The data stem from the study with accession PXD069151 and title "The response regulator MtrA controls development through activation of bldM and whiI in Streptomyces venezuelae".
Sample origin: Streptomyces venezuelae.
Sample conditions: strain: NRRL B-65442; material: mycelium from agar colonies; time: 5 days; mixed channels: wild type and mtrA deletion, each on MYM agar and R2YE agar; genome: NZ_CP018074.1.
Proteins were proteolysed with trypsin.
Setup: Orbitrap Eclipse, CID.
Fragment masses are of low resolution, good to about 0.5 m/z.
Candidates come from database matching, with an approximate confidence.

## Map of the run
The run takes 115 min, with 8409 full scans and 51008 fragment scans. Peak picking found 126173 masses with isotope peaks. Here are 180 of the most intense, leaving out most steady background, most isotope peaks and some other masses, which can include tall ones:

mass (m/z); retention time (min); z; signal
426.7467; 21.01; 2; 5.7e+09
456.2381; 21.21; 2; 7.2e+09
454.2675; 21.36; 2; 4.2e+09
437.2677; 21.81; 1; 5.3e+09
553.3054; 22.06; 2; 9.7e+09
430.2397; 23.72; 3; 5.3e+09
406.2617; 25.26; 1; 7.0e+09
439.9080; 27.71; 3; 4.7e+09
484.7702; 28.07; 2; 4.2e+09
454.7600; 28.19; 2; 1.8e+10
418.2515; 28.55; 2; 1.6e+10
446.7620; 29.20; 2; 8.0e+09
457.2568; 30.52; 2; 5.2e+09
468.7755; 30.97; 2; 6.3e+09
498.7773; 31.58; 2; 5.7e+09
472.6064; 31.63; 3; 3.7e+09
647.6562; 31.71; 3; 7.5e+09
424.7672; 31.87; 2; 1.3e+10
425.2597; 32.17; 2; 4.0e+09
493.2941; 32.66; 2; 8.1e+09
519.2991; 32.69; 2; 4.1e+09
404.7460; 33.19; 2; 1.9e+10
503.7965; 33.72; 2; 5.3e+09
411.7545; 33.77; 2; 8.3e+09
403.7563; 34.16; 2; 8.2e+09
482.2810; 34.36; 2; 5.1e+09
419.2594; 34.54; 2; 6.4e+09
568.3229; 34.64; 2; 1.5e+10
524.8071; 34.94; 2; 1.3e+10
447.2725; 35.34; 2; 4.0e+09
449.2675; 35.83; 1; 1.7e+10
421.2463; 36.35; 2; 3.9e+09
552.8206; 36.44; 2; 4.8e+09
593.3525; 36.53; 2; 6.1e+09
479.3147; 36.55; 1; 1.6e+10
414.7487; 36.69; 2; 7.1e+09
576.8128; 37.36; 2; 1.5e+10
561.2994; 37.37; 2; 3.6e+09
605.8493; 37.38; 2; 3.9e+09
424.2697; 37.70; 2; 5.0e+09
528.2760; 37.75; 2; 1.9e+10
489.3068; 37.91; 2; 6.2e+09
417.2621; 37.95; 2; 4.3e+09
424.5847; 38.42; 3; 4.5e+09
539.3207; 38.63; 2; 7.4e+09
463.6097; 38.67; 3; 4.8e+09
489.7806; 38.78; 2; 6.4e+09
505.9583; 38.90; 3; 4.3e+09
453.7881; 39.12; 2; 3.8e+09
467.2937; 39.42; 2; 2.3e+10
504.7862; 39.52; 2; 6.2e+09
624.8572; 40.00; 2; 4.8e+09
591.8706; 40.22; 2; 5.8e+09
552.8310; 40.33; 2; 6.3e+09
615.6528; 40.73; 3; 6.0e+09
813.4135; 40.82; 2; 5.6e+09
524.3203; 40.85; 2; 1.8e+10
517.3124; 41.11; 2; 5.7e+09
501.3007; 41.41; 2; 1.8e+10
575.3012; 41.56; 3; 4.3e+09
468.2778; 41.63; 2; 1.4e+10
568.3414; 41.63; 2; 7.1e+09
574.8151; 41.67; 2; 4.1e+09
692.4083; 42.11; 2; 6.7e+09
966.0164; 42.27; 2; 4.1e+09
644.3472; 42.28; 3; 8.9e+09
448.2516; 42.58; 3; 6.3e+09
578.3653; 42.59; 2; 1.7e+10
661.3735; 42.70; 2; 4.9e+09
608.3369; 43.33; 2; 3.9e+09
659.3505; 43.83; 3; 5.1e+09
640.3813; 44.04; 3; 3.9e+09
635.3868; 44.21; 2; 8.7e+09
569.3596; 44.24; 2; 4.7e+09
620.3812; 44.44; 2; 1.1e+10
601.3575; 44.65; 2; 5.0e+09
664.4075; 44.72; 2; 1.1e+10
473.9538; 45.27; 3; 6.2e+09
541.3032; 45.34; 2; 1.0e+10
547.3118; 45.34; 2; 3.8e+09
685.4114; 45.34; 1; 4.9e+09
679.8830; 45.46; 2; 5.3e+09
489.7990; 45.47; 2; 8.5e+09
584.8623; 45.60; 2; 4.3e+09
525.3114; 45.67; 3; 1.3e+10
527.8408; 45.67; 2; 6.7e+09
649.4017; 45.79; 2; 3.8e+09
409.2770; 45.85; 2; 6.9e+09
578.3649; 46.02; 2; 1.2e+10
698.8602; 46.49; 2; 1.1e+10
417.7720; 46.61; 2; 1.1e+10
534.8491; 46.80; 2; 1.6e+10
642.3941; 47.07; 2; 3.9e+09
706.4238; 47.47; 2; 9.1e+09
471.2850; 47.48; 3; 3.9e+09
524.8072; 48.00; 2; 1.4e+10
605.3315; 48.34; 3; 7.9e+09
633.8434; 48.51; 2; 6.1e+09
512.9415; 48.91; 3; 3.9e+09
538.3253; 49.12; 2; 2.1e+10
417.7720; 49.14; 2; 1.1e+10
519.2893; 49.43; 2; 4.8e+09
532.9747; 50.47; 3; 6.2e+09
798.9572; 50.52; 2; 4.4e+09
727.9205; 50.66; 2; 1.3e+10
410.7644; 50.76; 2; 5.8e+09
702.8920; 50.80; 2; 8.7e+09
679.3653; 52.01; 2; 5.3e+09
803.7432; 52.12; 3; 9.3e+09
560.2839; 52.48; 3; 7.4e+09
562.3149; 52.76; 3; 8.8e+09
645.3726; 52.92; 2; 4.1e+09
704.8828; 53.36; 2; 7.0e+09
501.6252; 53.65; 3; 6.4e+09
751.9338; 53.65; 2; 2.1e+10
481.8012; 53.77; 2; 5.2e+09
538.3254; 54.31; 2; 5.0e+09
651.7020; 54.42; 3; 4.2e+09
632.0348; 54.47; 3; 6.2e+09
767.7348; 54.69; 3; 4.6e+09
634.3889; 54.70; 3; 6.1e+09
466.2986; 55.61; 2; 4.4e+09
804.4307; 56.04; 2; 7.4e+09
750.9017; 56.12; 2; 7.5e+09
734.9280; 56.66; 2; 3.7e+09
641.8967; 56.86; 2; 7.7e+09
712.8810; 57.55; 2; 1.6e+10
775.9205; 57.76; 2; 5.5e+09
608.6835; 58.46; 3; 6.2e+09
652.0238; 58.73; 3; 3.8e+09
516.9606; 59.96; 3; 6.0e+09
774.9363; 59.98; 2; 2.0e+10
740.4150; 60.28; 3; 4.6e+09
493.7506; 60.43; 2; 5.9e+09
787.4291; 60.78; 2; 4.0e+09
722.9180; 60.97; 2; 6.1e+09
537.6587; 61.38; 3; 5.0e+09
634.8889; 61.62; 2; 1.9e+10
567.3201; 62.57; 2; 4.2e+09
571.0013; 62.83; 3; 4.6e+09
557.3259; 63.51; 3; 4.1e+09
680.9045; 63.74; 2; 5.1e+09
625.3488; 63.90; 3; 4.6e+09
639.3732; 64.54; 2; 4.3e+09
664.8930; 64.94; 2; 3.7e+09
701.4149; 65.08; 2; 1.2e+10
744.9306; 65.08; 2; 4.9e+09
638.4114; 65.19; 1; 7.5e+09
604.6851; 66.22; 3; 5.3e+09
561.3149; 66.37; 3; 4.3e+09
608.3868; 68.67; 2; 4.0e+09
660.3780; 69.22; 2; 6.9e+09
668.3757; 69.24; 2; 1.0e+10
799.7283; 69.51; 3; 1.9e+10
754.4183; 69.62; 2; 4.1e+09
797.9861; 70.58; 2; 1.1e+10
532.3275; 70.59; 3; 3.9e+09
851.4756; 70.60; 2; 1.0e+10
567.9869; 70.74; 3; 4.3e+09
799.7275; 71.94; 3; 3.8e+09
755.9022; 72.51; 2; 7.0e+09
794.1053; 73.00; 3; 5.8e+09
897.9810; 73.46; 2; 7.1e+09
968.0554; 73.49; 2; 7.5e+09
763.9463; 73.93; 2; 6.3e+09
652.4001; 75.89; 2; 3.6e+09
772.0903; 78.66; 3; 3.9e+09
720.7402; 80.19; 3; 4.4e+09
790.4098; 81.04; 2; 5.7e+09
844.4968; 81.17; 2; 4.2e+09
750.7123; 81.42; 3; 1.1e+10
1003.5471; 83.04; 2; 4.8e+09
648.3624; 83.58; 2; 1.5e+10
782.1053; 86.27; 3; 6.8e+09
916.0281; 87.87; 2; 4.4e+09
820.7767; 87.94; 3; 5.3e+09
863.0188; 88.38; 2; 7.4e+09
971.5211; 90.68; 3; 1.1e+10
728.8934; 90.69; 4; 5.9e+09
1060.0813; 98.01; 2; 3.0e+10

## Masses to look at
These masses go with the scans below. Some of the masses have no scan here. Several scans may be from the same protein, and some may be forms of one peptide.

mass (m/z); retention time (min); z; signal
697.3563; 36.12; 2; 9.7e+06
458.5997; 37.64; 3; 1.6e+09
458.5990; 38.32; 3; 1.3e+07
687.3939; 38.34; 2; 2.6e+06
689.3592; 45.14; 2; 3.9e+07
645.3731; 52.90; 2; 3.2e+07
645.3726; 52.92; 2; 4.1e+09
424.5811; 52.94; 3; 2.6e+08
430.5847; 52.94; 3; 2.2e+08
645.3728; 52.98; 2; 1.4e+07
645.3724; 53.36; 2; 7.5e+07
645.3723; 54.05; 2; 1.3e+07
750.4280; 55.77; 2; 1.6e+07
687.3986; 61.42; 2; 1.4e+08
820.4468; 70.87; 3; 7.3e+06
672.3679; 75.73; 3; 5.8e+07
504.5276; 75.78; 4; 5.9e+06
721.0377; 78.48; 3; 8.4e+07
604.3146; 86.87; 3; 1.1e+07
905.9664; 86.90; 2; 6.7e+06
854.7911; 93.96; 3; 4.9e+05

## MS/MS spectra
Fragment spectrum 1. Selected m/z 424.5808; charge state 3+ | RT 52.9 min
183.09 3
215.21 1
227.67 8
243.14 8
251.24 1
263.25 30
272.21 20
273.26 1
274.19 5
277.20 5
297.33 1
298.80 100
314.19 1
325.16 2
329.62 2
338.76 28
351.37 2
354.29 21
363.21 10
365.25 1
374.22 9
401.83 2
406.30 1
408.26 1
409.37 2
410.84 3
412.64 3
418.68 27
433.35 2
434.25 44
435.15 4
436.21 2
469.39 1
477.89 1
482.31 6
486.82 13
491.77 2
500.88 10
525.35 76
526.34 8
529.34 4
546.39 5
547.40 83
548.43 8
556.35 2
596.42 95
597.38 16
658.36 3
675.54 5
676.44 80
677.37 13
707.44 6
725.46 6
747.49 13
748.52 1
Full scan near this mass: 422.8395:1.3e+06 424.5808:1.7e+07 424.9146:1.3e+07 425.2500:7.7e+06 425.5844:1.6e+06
Annotation:
272.21  y2+
227.67  y4++
525.35  y5+
263.25  y5++
596.42  y6+
298.80  y6++
725.46  y7+
363.21  y7++
434.25  b1+
547.40  b2+
676.44  b3+
338.76  b3++
747.49  b4+
374.22  b4++
500.88  b7++
707.44  y7-H2O+
410.84  y8-H2O++
529.34  b2-H2O+
658.36  b3-H2O+
354.29  y3-NH3+ or y7-H2O++
418.68  precursor-H2O+++
435.15  b1+ iso1
526.34  y5+ iso1
548.43  b2+ iso1
597.38  y6+ iso1
677.37  b3+ iso1
748.52  b4+ iso1
Top candidate: [TMTpro]-ELEAAT[Dehydrated]VPR, probability 0.90
Protein: Lipoprotein (DEJ51_05930, A0A5P2DFF7)

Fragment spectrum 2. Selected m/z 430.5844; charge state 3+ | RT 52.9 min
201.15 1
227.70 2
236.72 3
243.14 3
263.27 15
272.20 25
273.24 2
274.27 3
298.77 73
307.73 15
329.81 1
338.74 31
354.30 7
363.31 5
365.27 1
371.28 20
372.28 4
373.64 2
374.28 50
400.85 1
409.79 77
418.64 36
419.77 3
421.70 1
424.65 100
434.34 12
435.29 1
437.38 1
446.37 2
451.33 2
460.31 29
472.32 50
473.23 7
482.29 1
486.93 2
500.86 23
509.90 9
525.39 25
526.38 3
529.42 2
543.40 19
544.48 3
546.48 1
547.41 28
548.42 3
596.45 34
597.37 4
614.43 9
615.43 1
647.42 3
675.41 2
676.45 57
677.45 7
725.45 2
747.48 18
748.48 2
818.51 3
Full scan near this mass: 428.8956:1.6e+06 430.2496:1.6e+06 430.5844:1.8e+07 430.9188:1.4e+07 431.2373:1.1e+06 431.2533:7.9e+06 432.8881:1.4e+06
Against scan 1, this peptide measures about 18.01 Da heavier. The peaks in common include scan 1's b1+, b2+, b3+, b3++, b4+, b4++ and y2+. Shifted by that mass, divided by the ion's charge: scan 1's b7++ to 509.90, y4++ to 236.72, y5+ to 543.40, y6+ to 614.43, y6++ to 307.73.
Annotation:
272.20  y2+
371.28  y3+
472.32  y4+
236.72  y4++
543.40  y5+
614.43  y6+
307.73  y6++
434.34  b1+
547.41  b2+
676.45  b3+
338.74  b3++
747.48  b4+
374.28  b4++
818.51  b5+
409.79  b5++
460.31  b6++
509.90  b7++
354.30  y3-NH3+
227.70  y4-H2O++
525.39  y5-H2O+
263.27  y5-H2O++
363.31  y7-H2O++
451.33  b6-H2O++
500.86  b7-H2O++
424.65  precursor-H2O+++
435.29  b1+ iso1
473.23  y4+ iso1
544.48  y5+ iso1
548.42  b2+ iso1
615.43  y6+ iso1
677.45  b3+ iso1
748.48  b4+ iso1
Top candidate: [TMTpro]-ELEAATVPR, probability 0.99
Protein: Lipoprotein (DEJ51_05930, A0A5P2DFF7)

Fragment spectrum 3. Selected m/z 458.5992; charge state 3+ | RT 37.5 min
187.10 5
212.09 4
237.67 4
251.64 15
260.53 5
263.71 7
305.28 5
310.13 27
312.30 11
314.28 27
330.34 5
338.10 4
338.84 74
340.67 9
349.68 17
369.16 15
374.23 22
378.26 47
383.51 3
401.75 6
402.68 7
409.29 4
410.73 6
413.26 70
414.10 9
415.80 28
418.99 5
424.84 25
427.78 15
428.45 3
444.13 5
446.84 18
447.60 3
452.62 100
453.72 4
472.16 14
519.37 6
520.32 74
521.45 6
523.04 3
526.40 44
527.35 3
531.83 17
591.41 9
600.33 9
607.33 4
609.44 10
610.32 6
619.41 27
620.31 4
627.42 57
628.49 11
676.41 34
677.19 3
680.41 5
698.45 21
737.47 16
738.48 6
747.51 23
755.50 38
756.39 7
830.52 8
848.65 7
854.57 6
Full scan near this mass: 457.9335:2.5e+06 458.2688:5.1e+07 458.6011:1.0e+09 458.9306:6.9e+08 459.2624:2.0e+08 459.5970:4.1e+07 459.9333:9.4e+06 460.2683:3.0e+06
Annotation:
312.30  y2+
413.26  y3+
526.40  y4+
263.71  y4++
627.42  y5+
314.28  y5++
698.45  y6+
349.68  y6++
755.50  y7+
378.26  y7++
854.57  y8+
427.78  y8++
520.32  b2+
619.41  b3+
676.41  b4+
338.84  b4++
747.51  b5+
374.23  b5++
848.65  b6+
424.84  b6++
531.83  b8++
600.33  b9++
609.44  y5-H2O+
680.41  y6-H2O+
737.47  y7-H2O+
830.52  b6-H2O+
415.80  b6-H2O++
591.41  a3+ or b9-H2O++
452.62  precursor-H2O+++
414.10  y3+ iso1
521.45  b2+ iso1
527.35  y4+ iso1
610.32  y5-H2O+ iso1
620.31  b3+ iso1
628.49  y5+ iso1
756.39  y7+ iso1
Top candidate: [TMTpro]-SQVGATITHR, probability 0.99
Protein: Inositol-3-phosphate synthase (DEJ46_19720, A0A5P2AS22)

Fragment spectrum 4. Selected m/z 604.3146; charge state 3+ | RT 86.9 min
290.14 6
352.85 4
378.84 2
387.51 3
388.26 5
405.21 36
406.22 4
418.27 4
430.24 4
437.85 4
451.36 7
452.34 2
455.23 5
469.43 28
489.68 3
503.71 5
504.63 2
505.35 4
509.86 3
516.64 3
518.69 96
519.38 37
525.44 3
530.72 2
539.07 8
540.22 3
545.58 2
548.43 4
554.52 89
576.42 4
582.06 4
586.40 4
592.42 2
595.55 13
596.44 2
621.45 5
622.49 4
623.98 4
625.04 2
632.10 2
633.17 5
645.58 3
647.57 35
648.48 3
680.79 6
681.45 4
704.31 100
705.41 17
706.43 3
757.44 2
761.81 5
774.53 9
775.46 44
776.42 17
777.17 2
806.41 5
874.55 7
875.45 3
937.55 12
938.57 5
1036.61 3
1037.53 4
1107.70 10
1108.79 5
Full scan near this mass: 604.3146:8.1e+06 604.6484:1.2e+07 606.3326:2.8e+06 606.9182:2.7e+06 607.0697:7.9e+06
Annotation:
290.14  y2+
405.21  y3+
775.46  y6+
874.55  y7+
437.85  y7++
1037.53  y8+
774.53  b5+
937.55  b6+
469.43  b6++
1036.61  b7+
518.69  b7++
1107.70  b8+
554.52  b8++
647.57  b9++
704.31  y5+ or b10++
406.22  y3+ iso1
776.42  y6+ iso1
875.45  y7+ iso1
938.57  b6+ iso1
1108.79  b8+ iso1
Top candidate: [TMTpro]-IGPSDYVAWLDDR, probability 0.99
Protein: Inositol-3-phosphate synthase (DEJ46_19720, A0A5P2AS22)

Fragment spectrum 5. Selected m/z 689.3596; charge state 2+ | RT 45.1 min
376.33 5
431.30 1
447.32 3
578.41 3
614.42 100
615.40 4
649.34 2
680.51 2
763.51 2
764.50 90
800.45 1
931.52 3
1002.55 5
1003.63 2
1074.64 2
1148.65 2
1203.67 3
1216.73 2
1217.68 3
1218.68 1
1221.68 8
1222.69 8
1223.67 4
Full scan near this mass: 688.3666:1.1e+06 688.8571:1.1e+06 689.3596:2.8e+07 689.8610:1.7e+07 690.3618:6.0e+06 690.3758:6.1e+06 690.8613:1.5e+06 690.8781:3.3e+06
Annotation:
614.42  y6+
800.45  y8+
931.52  y9+
1002.55  y10+
376.33  b1+
447.32  b2+
578.41  b3+
764.50  b5+
1003.63  b8+
1074.64  b9+
1203.67  b10+
615.40  y6+ iso1
Top candidate: [TMTpro]-AAMADPAAAER, probability 0.98
Protein: Cys-tRNA(Pro)/Cys-tRNA(Cys) deacylase (ybaK, A0A5P2AYA3)

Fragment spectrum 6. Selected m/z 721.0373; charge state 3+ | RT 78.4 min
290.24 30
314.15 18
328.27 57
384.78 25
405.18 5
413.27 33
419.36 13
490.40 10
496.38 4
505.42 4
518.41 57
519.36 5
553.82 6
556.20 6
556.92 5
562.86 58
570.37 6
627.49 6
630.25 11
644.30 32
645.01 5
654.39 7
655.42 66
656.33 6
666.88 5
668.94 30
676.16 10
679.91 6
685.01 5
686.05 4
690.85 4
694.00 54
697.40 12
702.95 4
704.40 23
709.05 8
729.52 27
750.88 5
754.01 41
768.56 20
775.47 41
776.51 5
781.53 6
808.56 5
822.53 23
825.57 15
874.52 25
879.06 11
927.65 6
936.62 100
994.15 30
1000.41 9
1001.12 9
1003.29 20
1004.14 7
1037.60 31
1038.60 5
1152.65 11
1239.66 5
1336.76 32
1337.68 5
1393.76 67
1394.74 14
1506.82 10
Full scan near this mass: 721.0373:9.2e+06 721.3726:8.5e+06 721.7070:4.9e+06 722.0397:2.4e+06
Against scan 4, this peptide measures about 350.17 Da heavier. Shared peaks include scan 4's y2+, y3+, y6+, y7+ and y8+. Moved by the same mass, divided by the ion's charge: scan 4's b6++ to 644.30 (b9++ here), b7++ to 694.00 (b10++ here), b8++ to 729.52 (b11++ here).
Annotation:
290.24  y2+
405.18  y3+
704.40  y5+
775.47  y6+
874.52  y7+
1037.60  y8+
1152.65  y9+
1239.66  y10+
1336.76  y11+
668.94  y11++
1393.76  y12+
697.40  y12++
1506.82  y13+
754.01  y13++
419.36  b1+
655.42  b3+
328.27  b3++
768.56  b4+
384.78  b4++
825.57  b5+
413.27  b5++
505.42  b7++
562.86  b8++
644.30  b9++
694.00  b10++
729.52  b11++
879.06  b13++
936.62  b14++
994.15  b15++
808.56  b5-NH3+
685.01  b10-H2O++
927.65  b14-H2O++
490.40  a2+
627.49  a3+
518.41  b2+ or y4+
822.53  b12++ or y14++
656.33  b3+ iso1
776.51  y6+ iso1
1038.60  y8+ iso1
1337.68  y11+ iso1
1394.74  y12+ iso1
Top candidate: [TMTpro]-NVHIGPSDYVAWLDDR, probability 0.99
Protein: Inositol-3-phosphate synthase (DEJ46_19720, A0A5P2AS22)

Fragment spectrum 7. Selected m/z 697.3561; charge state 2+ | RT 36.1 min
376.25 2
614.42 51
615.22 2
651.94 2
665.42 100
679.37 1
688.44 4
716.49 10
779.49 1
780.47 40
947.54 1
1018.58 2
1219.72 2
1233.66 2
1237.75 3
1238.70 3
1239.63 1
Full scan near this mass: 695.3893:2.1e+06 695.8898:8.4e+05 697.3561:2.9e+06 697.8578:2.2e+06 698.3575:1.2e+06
Annotation:
614.42  y5+
947.54  y8+
1018.58  y9+
376.25  b1+
665.42  b4+
780.47  b5+
1219.72  b9+
688.44  precursor-H2O++
615.22  y5+ iso1
Top candidate: [TMTpro]-AAM[Oxidation]ADPDQVR, probability 0.45; else [TMTpro]-AAM[Oxidation]ADPAAAER, probability 0.35
The fragments do not clearly separate these candidates.

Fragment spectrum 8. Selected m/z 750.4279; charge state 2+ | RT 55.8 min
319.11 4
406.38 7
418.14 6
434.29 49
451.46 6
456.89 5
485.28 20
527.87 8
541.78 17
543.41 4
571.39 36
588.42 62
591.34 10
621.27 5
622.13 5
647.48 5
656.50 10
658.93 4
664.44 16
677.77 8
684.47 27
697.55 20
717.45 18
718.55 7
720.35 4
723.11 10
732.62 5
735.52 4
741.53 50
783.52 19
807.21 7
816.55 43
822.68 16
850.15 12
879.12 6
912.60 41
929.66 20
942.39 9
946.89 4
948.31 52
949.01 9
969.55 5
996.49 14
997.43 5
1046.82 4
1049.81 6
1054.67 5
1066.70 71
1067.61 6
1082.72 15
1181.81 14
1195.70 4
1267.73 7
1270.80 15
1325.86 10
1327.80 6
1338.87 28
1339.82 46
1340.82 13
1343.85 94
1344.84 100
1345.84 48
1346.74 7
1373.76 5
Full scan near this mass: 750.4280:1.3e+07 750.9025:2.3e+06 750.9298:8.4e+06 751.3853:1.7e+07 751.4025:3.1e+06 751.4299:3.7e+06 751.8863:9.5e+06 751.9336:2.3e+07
Annotation:
319.11  y3+
588.42  y6+
717.45  y7+
816.55  y8+
929.66  y9+
1066.70  y10+
434.29  b1+
571.39  b2+
684.47  b3+
783.52  b4+
912.60  b5+
969.55  b6+
485.28  b6++
1082.72  b7+
1181.81  b8+
591.34  b8++
1325.86  b10+
406.38  a1+
543.41  a2+
656.50  a3+
1054.67  a7+
741.53  precursor-H2O++
718.55  y7+ iso1
1067.61  y10+ iso1
Top candidate: [TMTpro]-EHIVEGIVSGR, probability 0.99
Protein: GntR family transcriptional regulator (DEJ47_10010, A0A5P2B8L0)

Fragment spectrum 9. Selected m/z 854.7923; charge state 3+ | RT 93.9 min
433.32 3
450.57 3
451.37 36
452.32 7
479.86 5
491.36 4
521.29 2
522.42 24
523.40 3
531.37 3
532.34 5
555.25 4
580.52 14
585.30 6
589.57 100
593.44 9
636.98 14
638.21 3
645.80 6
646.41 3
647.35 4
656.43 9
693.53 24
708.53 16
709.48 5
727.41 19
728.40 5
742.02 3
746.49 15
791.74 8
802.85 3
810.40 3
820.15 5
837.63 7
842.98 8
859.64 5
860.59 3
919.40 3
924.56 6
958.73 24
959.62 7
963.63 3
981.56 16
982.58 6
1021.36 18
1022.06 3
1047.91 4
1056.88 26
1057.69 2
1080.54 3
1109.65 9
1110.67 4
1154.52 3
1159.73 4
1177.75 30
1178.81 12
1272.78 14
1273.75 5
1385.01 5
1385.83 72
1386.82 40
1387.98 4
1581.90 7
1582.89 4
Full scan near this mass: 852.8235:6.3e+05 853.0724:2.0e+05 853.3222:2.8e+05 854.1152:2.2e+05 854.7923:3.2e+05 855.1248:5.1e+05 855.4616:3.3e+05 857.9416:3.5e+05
Annotation:
451.37  y1+
522.42  y2+
593.44  y3+
708.53  y4+
837.63  y5+
924.56  y6+
981.56  y7+
491.36  y7++
1080.54  y8+
1177.75  y9+
589.57  y9++
727.41  y11++
433.32  b1+
532.34  b2+
647.35  b3+
746.49  b4+
859.64  b5+
1109.65  b7+
1385.83  b9+
693.53  b9++
742.02  b10++
1581.90  b11+
820.15  b12++
1021.36  b16++
963.63  y7-H2O+
1159.73  y9-H2O+
580.52  y9-H2O++
636.98  y10-H2O++ or b8++
958.73  y15++ or b6+
1056.88  b17++ or y17-H2O++
1272.78  b8+ or y10-H2O+
452.32  y1+ iso1
523.40  y2+ iso1
709.48  y4+ iso1
860.59  b5+ iso1
982.58  y7+ iso1
1110.67  b7+ iso1
1178.81  y9+ iso1
1386.82  b9+ iso1
1582.89  b11+ iso1
Top candidate: [TMTpro]-QVDVLVC[Trioxidation]YLPVGSEDAAK[TMTpro], probability 0.90
Protein: Inositol-3-phosphate synthase (DEJ46_19720, A0A5P2AS22)

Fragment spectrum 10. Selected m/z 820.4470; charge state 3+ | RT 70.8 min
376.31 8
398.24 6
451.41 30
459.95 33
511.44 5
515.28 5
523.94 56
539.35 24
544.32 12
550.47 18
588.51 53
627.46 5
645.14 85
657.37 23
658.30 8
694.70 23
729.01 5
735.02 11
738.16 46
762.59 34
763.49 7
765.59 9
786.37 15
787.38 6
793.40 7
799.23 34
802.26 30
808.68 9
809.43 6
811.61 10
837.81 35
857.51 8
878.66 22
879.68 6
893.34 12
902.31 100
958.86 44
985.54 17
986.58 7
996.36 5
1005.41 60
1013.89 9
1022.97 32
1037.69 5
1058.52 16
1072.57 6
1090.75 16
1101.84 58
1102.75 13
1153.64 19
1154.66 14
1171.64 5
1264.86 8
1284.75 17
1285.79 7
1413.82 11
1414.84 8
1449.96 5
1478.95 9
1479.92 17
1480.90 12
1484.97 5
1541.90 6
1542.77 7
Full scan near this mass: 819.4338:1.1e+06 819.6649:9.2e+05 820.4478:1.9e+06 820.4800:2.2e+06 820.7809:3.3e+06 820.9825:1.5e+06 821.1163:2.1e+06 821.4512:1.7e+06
Annotation: no ion series assigned
Top candidate: unassigned

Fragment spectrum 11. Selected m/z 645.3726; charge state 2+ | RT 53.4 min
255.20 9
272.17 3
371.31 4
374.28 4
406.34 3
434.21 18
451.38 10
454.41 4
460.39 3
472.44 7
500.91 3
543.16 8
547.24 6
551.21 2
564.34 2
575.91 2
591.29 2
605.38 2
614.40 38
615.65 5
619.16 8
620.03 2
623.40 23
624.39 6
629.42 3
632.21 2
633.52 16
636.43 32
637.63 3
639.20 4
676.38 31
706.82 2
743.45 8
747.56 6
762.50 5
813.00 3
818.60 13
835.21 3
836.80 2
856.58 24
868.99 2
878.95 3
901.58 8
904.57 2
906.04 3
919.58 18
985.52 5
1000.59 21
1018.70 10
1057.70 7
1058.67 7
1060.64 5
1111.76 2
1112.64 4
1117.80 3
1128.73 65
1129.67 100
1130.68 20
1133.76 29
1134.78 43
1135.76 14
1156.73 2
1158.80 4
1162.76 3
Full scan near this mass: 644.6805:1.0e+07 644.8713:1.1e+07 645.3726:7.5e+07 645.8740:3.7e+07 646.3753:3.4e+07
The same neutral mass as scan 2, in a different charge state. Shared peaks include that scan's b2+, b3+, b4+, b5+, y2+, y3+, y4+ and y6+.
Annotation:
272.17  y2+
371.31  y3+
472.44  y4+
614.40  y6+
743.45  y7+
856.58  y8+
434.21  b1+
547.24  b2+
676.38  b3+
747.56  b4+
818.60  b5+
919.58  b6+
1018.70  b7+
255.20  y2-NH3+
454.41  y4-H2O+
901.58  b6-H2O+
1000.59  b7-H2O+
406.34  a1+
636.43  precursor-H2O++
Top candidate: [TMTpro]-ELEAATVPR, probability 0.99
Protein: Lipoprotein (DEJ51_05930, A0A5P2DFF7)

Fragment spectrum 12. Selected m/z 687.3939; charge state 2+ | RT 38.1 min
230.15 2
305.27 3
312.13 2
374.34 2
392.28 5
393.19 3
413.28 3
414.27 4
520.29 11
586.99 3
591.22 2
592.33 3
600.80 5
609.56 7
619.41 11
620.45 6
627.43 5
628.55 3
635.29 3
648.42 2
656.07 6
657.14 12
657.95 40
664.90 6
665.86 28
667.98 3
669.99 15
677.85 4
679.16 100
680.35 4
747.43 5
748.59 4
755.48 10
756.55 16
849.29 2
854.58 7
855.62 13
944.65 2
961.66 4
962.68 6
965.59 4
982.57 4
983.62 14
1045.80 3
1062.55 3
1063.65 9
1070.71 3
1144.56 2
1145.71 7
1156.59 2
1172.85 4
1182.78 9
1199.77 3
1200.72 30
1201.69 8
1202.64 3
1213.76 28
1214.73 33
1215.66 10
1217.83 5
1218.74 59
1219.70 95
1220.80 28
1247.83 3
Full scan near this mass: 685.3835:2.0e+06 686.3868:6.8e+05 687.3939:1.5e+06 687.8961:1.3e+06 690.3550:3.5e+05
Same neutral mass as scan 3, at another charge. Recurring here: that scan's b2+, b3+, b5+, y2+, y3+, y5+, y7+ and y8+.
Annotation:
312.13  y2+
413.28  y3+
627.43  y5+
755.48  y7+
854.58  y8+
982.57  y9+
392.28  b1+
520.29  b2+
619.41  b3+
747.43  b5+
961.66  b7+
1062.55  b8+
1199.77  b9+
965.59  y9-NH3+
944.65  b7-NH3+
1182.78  b9-NH3+
648.42  a4+
620.45  b3+ iso1
Top candidate: [TMTpro]-SQVGATITHR, probability 0.99
Protein: Inositol-3-phosphate synthase (DEJ46_19720, A0A5P2AS22)

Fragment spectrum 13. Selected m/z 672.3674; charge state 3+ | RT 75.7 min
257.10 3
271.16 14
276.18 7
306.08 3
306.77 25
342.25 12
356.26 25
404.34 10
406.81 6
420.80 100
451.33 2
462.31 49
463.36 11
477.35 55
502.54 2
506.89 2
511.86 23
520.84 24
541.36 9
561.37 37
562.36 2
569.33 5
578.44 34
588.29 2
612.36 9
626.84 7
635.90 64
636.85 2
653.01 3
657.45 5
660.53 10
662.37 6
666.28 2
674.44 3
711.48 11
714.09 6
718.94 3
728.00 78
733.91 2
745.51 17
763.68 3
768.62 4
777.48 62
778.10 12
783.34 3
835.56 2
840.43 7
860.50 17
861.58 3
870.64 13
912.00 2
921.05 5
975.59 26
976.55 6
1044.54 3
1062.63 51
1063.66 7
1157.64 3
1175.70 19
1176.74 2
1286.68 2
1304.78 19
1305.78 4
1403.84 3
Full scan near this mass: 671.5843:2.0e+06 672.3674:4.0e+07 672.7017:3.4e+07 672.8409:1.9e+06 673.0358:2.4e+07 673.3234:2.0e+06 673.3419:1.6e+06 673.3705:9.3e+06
Annotation:
276.18  y2+
462.31  y3+
561.37  y4+
674.44  y5+
745.51  y6+
860.50  y7+
975.59  y8+
1062.63  y9+
1175.70  y10+
1304.78  y11+
653.01  y11++
1403.84  y12+
404.34  b1+
541.36  b2+
271.16  b2++
612.36  b3+
306.77  b3++
711.48  b4+
356.26  b4++
840.43  b5+
420.80  b5++
477.35  b6++
520.84  b7++
578.44  b8++
635.90  b9++
728.00  b11++
777.48  b12++
870.64  b13++
921.05  b14++
657.45  y5-NH3+
1044.54  y9-H2O+
1157.64  y10-H2O+
1286.68  y11-H2O+
511.86  b7-H2O++
569.33  b8-H2O++
662.37  b10-H2O++
718.94  b11-H2O++
768.62  b12-H2O++
463.36  y3+ iso1
562.36  y4+ iso1
976.55  y8+ iso1
1063.66  y9+ iso1
1176.74  y10+ iso1
1305.78  y11+ iso1
Top candidate: [TMTpro]-VHAVELSDDALVWTR, probability 0.99
Protein: Release factor glutamine methyltransferase (prmC, A0A5P2ASF8)

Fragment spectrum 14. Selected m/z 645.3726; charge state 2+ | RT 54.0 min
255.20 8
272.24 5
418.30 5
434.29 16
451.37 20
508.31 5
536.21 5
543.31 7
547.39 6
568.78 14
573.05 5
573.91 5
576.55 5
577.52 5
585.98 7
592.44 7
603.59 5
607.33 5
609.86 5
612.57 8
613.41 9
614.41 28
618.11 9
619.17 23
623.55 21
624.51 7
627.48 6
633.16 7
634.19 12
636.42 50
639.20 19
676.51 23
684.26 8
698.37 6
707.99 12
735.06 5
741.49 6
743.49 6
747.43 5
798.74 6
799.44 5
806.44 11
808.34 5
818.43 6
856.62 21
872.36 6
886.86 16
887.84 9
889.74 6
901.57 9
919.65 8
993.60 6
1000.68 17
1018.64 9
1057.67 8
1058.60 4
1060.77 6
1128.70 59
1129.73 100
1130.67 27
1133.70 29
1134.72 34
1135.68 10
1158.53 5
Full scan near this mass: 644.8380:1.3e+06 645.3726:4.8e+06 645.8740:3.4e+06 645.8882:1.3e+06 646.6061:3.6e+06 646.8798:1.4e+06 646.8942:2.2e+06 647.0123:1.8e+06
Same precursor as scan 11. Recurring here: that scan's b4+, b5+, b6+, b7+, y2+, y6+, y7+ and y8+.
Annotation:
272.24  y2+
543.31  y5+
614.41  y6+
743.49  y7+
856.62  y8+
434.29  b1+
547.39  b2+
676.51  b3+
747.43  b4+
818.43  b5+
919.65  b6+
1018.64  b7+
255.20  y2-NH3+
901.57  b6-H2O+
1000.68  b7-H2O+
636.42  precursor-H2O++
Top candidate: [TMTpro]-ELEAATVPR, probability 0.99
Protein: Lipoprotein (DEJ51_05930, A0A5P2DFF7)

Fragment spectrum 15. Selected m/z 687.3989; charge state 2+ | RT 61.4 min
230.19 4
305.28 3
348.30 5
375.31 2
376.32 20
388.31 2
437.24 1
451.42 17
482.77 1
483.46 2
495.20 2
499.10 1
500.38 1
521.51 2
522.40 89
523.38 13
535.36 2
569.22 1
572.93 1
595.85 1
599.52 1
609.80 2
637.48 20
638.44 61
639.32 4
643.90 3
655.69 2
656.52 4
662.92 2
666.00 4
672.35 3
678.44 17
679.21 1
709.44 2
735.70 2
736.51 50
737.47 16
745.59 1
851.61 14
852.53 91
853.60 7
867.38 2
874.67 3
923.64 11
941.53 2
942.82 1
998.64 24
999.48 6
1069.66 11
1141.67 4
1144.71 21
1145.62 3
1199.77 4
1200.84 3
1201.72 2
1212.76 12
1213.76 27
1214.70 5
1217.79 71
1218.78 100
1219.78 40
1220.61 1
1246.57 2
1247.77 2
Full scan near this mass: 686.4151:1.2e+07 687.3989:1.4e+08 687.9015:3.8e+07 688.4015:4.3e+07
Annotation:
451.42  y1+
522.40  y2+
637.48  y3+
736.51  y4+
851.61  y5+
998.64  y6+
376.32  b1+
523.38  b2+
638.44  b3+
852.53  b5+
923.64  b6+
348.30  a1+
709.44  a4+
678.44  precursor-H2O++
639.32  b3+ iso1
853.60  b5+ iso1
999.48  y6+ iso1
Top candidate: [TMTpro]-AFDVDAK[TMTpro], probability 0.99
Protein: Inositol-3-phosphate synthase (DEJ46_19720, A0A5P2AS22)

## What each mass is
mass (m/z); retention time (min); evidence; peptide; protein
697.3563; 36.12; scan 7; [TMTpro]-AAM[Oxidation]ADPDQVR (only a guess); -
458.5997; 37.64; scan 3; [TMTpro]-SQVGATITHR; Inositol-3-phosphate synthase (A0A5P2AS22)
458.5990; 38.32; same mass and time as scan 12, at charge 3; [TMTpro]-SQVGATITHR; Inositol-3-phosphate synthase (A0A5P2AS22)
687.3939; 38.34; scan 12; [TMTpro]-SQVGATITHR; Inositol-3-phosphate synthase (A0A5P2AS22)
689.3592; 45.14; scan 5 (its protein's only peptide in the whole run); [TMTpro]-AAMADPAAAER; ybaK (rests on one peptide)
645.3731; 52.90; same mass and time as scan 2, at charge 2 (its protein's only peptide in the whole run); [TMTpro]-ELEAATVPR; Lipoprotein (A0A5P2DFF7) (rests on one peptide)
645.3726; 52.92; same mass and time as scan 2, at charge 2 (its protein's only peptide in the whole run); [TMTpro]-ELEAATVPR; Lipoprotein (A0A5P2DFF7) (rests on one peptide)
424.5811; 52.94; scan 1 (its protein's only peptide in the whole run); [TMTpro]-ELEAAT[Dehydrated]VPR; Lipoprotein (A0A5P2DFF7) (rests on one peptide)
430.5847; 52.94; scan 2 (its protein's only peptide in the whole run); [TMTpro]-ELEAATVPR; Lipoprotein (A0A5P2DFF7) (rests on one peptide)
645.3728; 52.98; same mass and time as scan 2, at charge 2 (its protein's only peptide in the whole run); [TMTpro]-ELEAATVPR; Lipoprotein (A0A5P2DFF7) (rests on one peptide)
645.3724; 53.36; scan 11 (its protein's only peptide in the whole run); [TMTpro]-ELEAATVPR; Lipoprotein (A0A5P2DFF7) (rests on one peptide)
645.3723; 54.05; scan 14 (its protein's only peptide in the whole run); [TMTpro]-ELEAATVPR; Lipoprotein (A0A5P2DFF7) (rests on one peptide)
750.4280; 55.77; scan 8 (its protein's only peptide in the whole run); [TMTpro]-EHIVEGIVSGR; GntR family transcriptional regulator (A0A5P2B8L0) (rests on one peptide)
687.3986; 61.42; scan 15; [TMTpro]-AFDVDAK[TMTpro]; Inositol-3-phosphate synthase (A0A5P2AS22)
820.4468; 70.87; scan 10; unlabelled; -
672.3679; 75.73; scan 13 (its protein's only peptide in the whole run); [TMTpro]-VHAVELSDDALVWTR; prmC (rests on one peptide)
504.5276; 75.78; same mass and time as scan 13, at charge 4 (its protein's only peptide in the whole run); [TMTpro]-VHAVELSDDALVWTR; prmC (rests on one peptide)
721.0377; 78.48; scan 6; [TMTpro]-NVHIGPSDYVAWLDDR; Inositol-3-phosphate synthase (A0A5P2AS22)
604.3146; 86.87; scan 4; [TMTpro]-IGPSDYVAWLDDR; Inositol-3-phosphate synthase (A0A5P2AS22)
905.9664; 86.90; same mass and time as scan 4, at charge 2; [TMTpro]-IGPSDYVAWLDDR; Inositol-3-phosphate synthase (A0A5P2AS22)
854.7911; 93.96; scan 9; [TMTpro]-QVDVLVC[Trioxidation]YLPVGSEDAAK[TMTpro]; Inositol-3-phosphate synthase (A0A5P2AS22)

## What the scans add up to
- Scans 3, 4, 6, 9, 12 and 15: 5 peptides of Inositol-3-phosphate synthase (DEJ46_19720, A0A5P2AS22). These scans cover residues 55-61, 126-143, 188-197 and 257-272 of its 360 residues.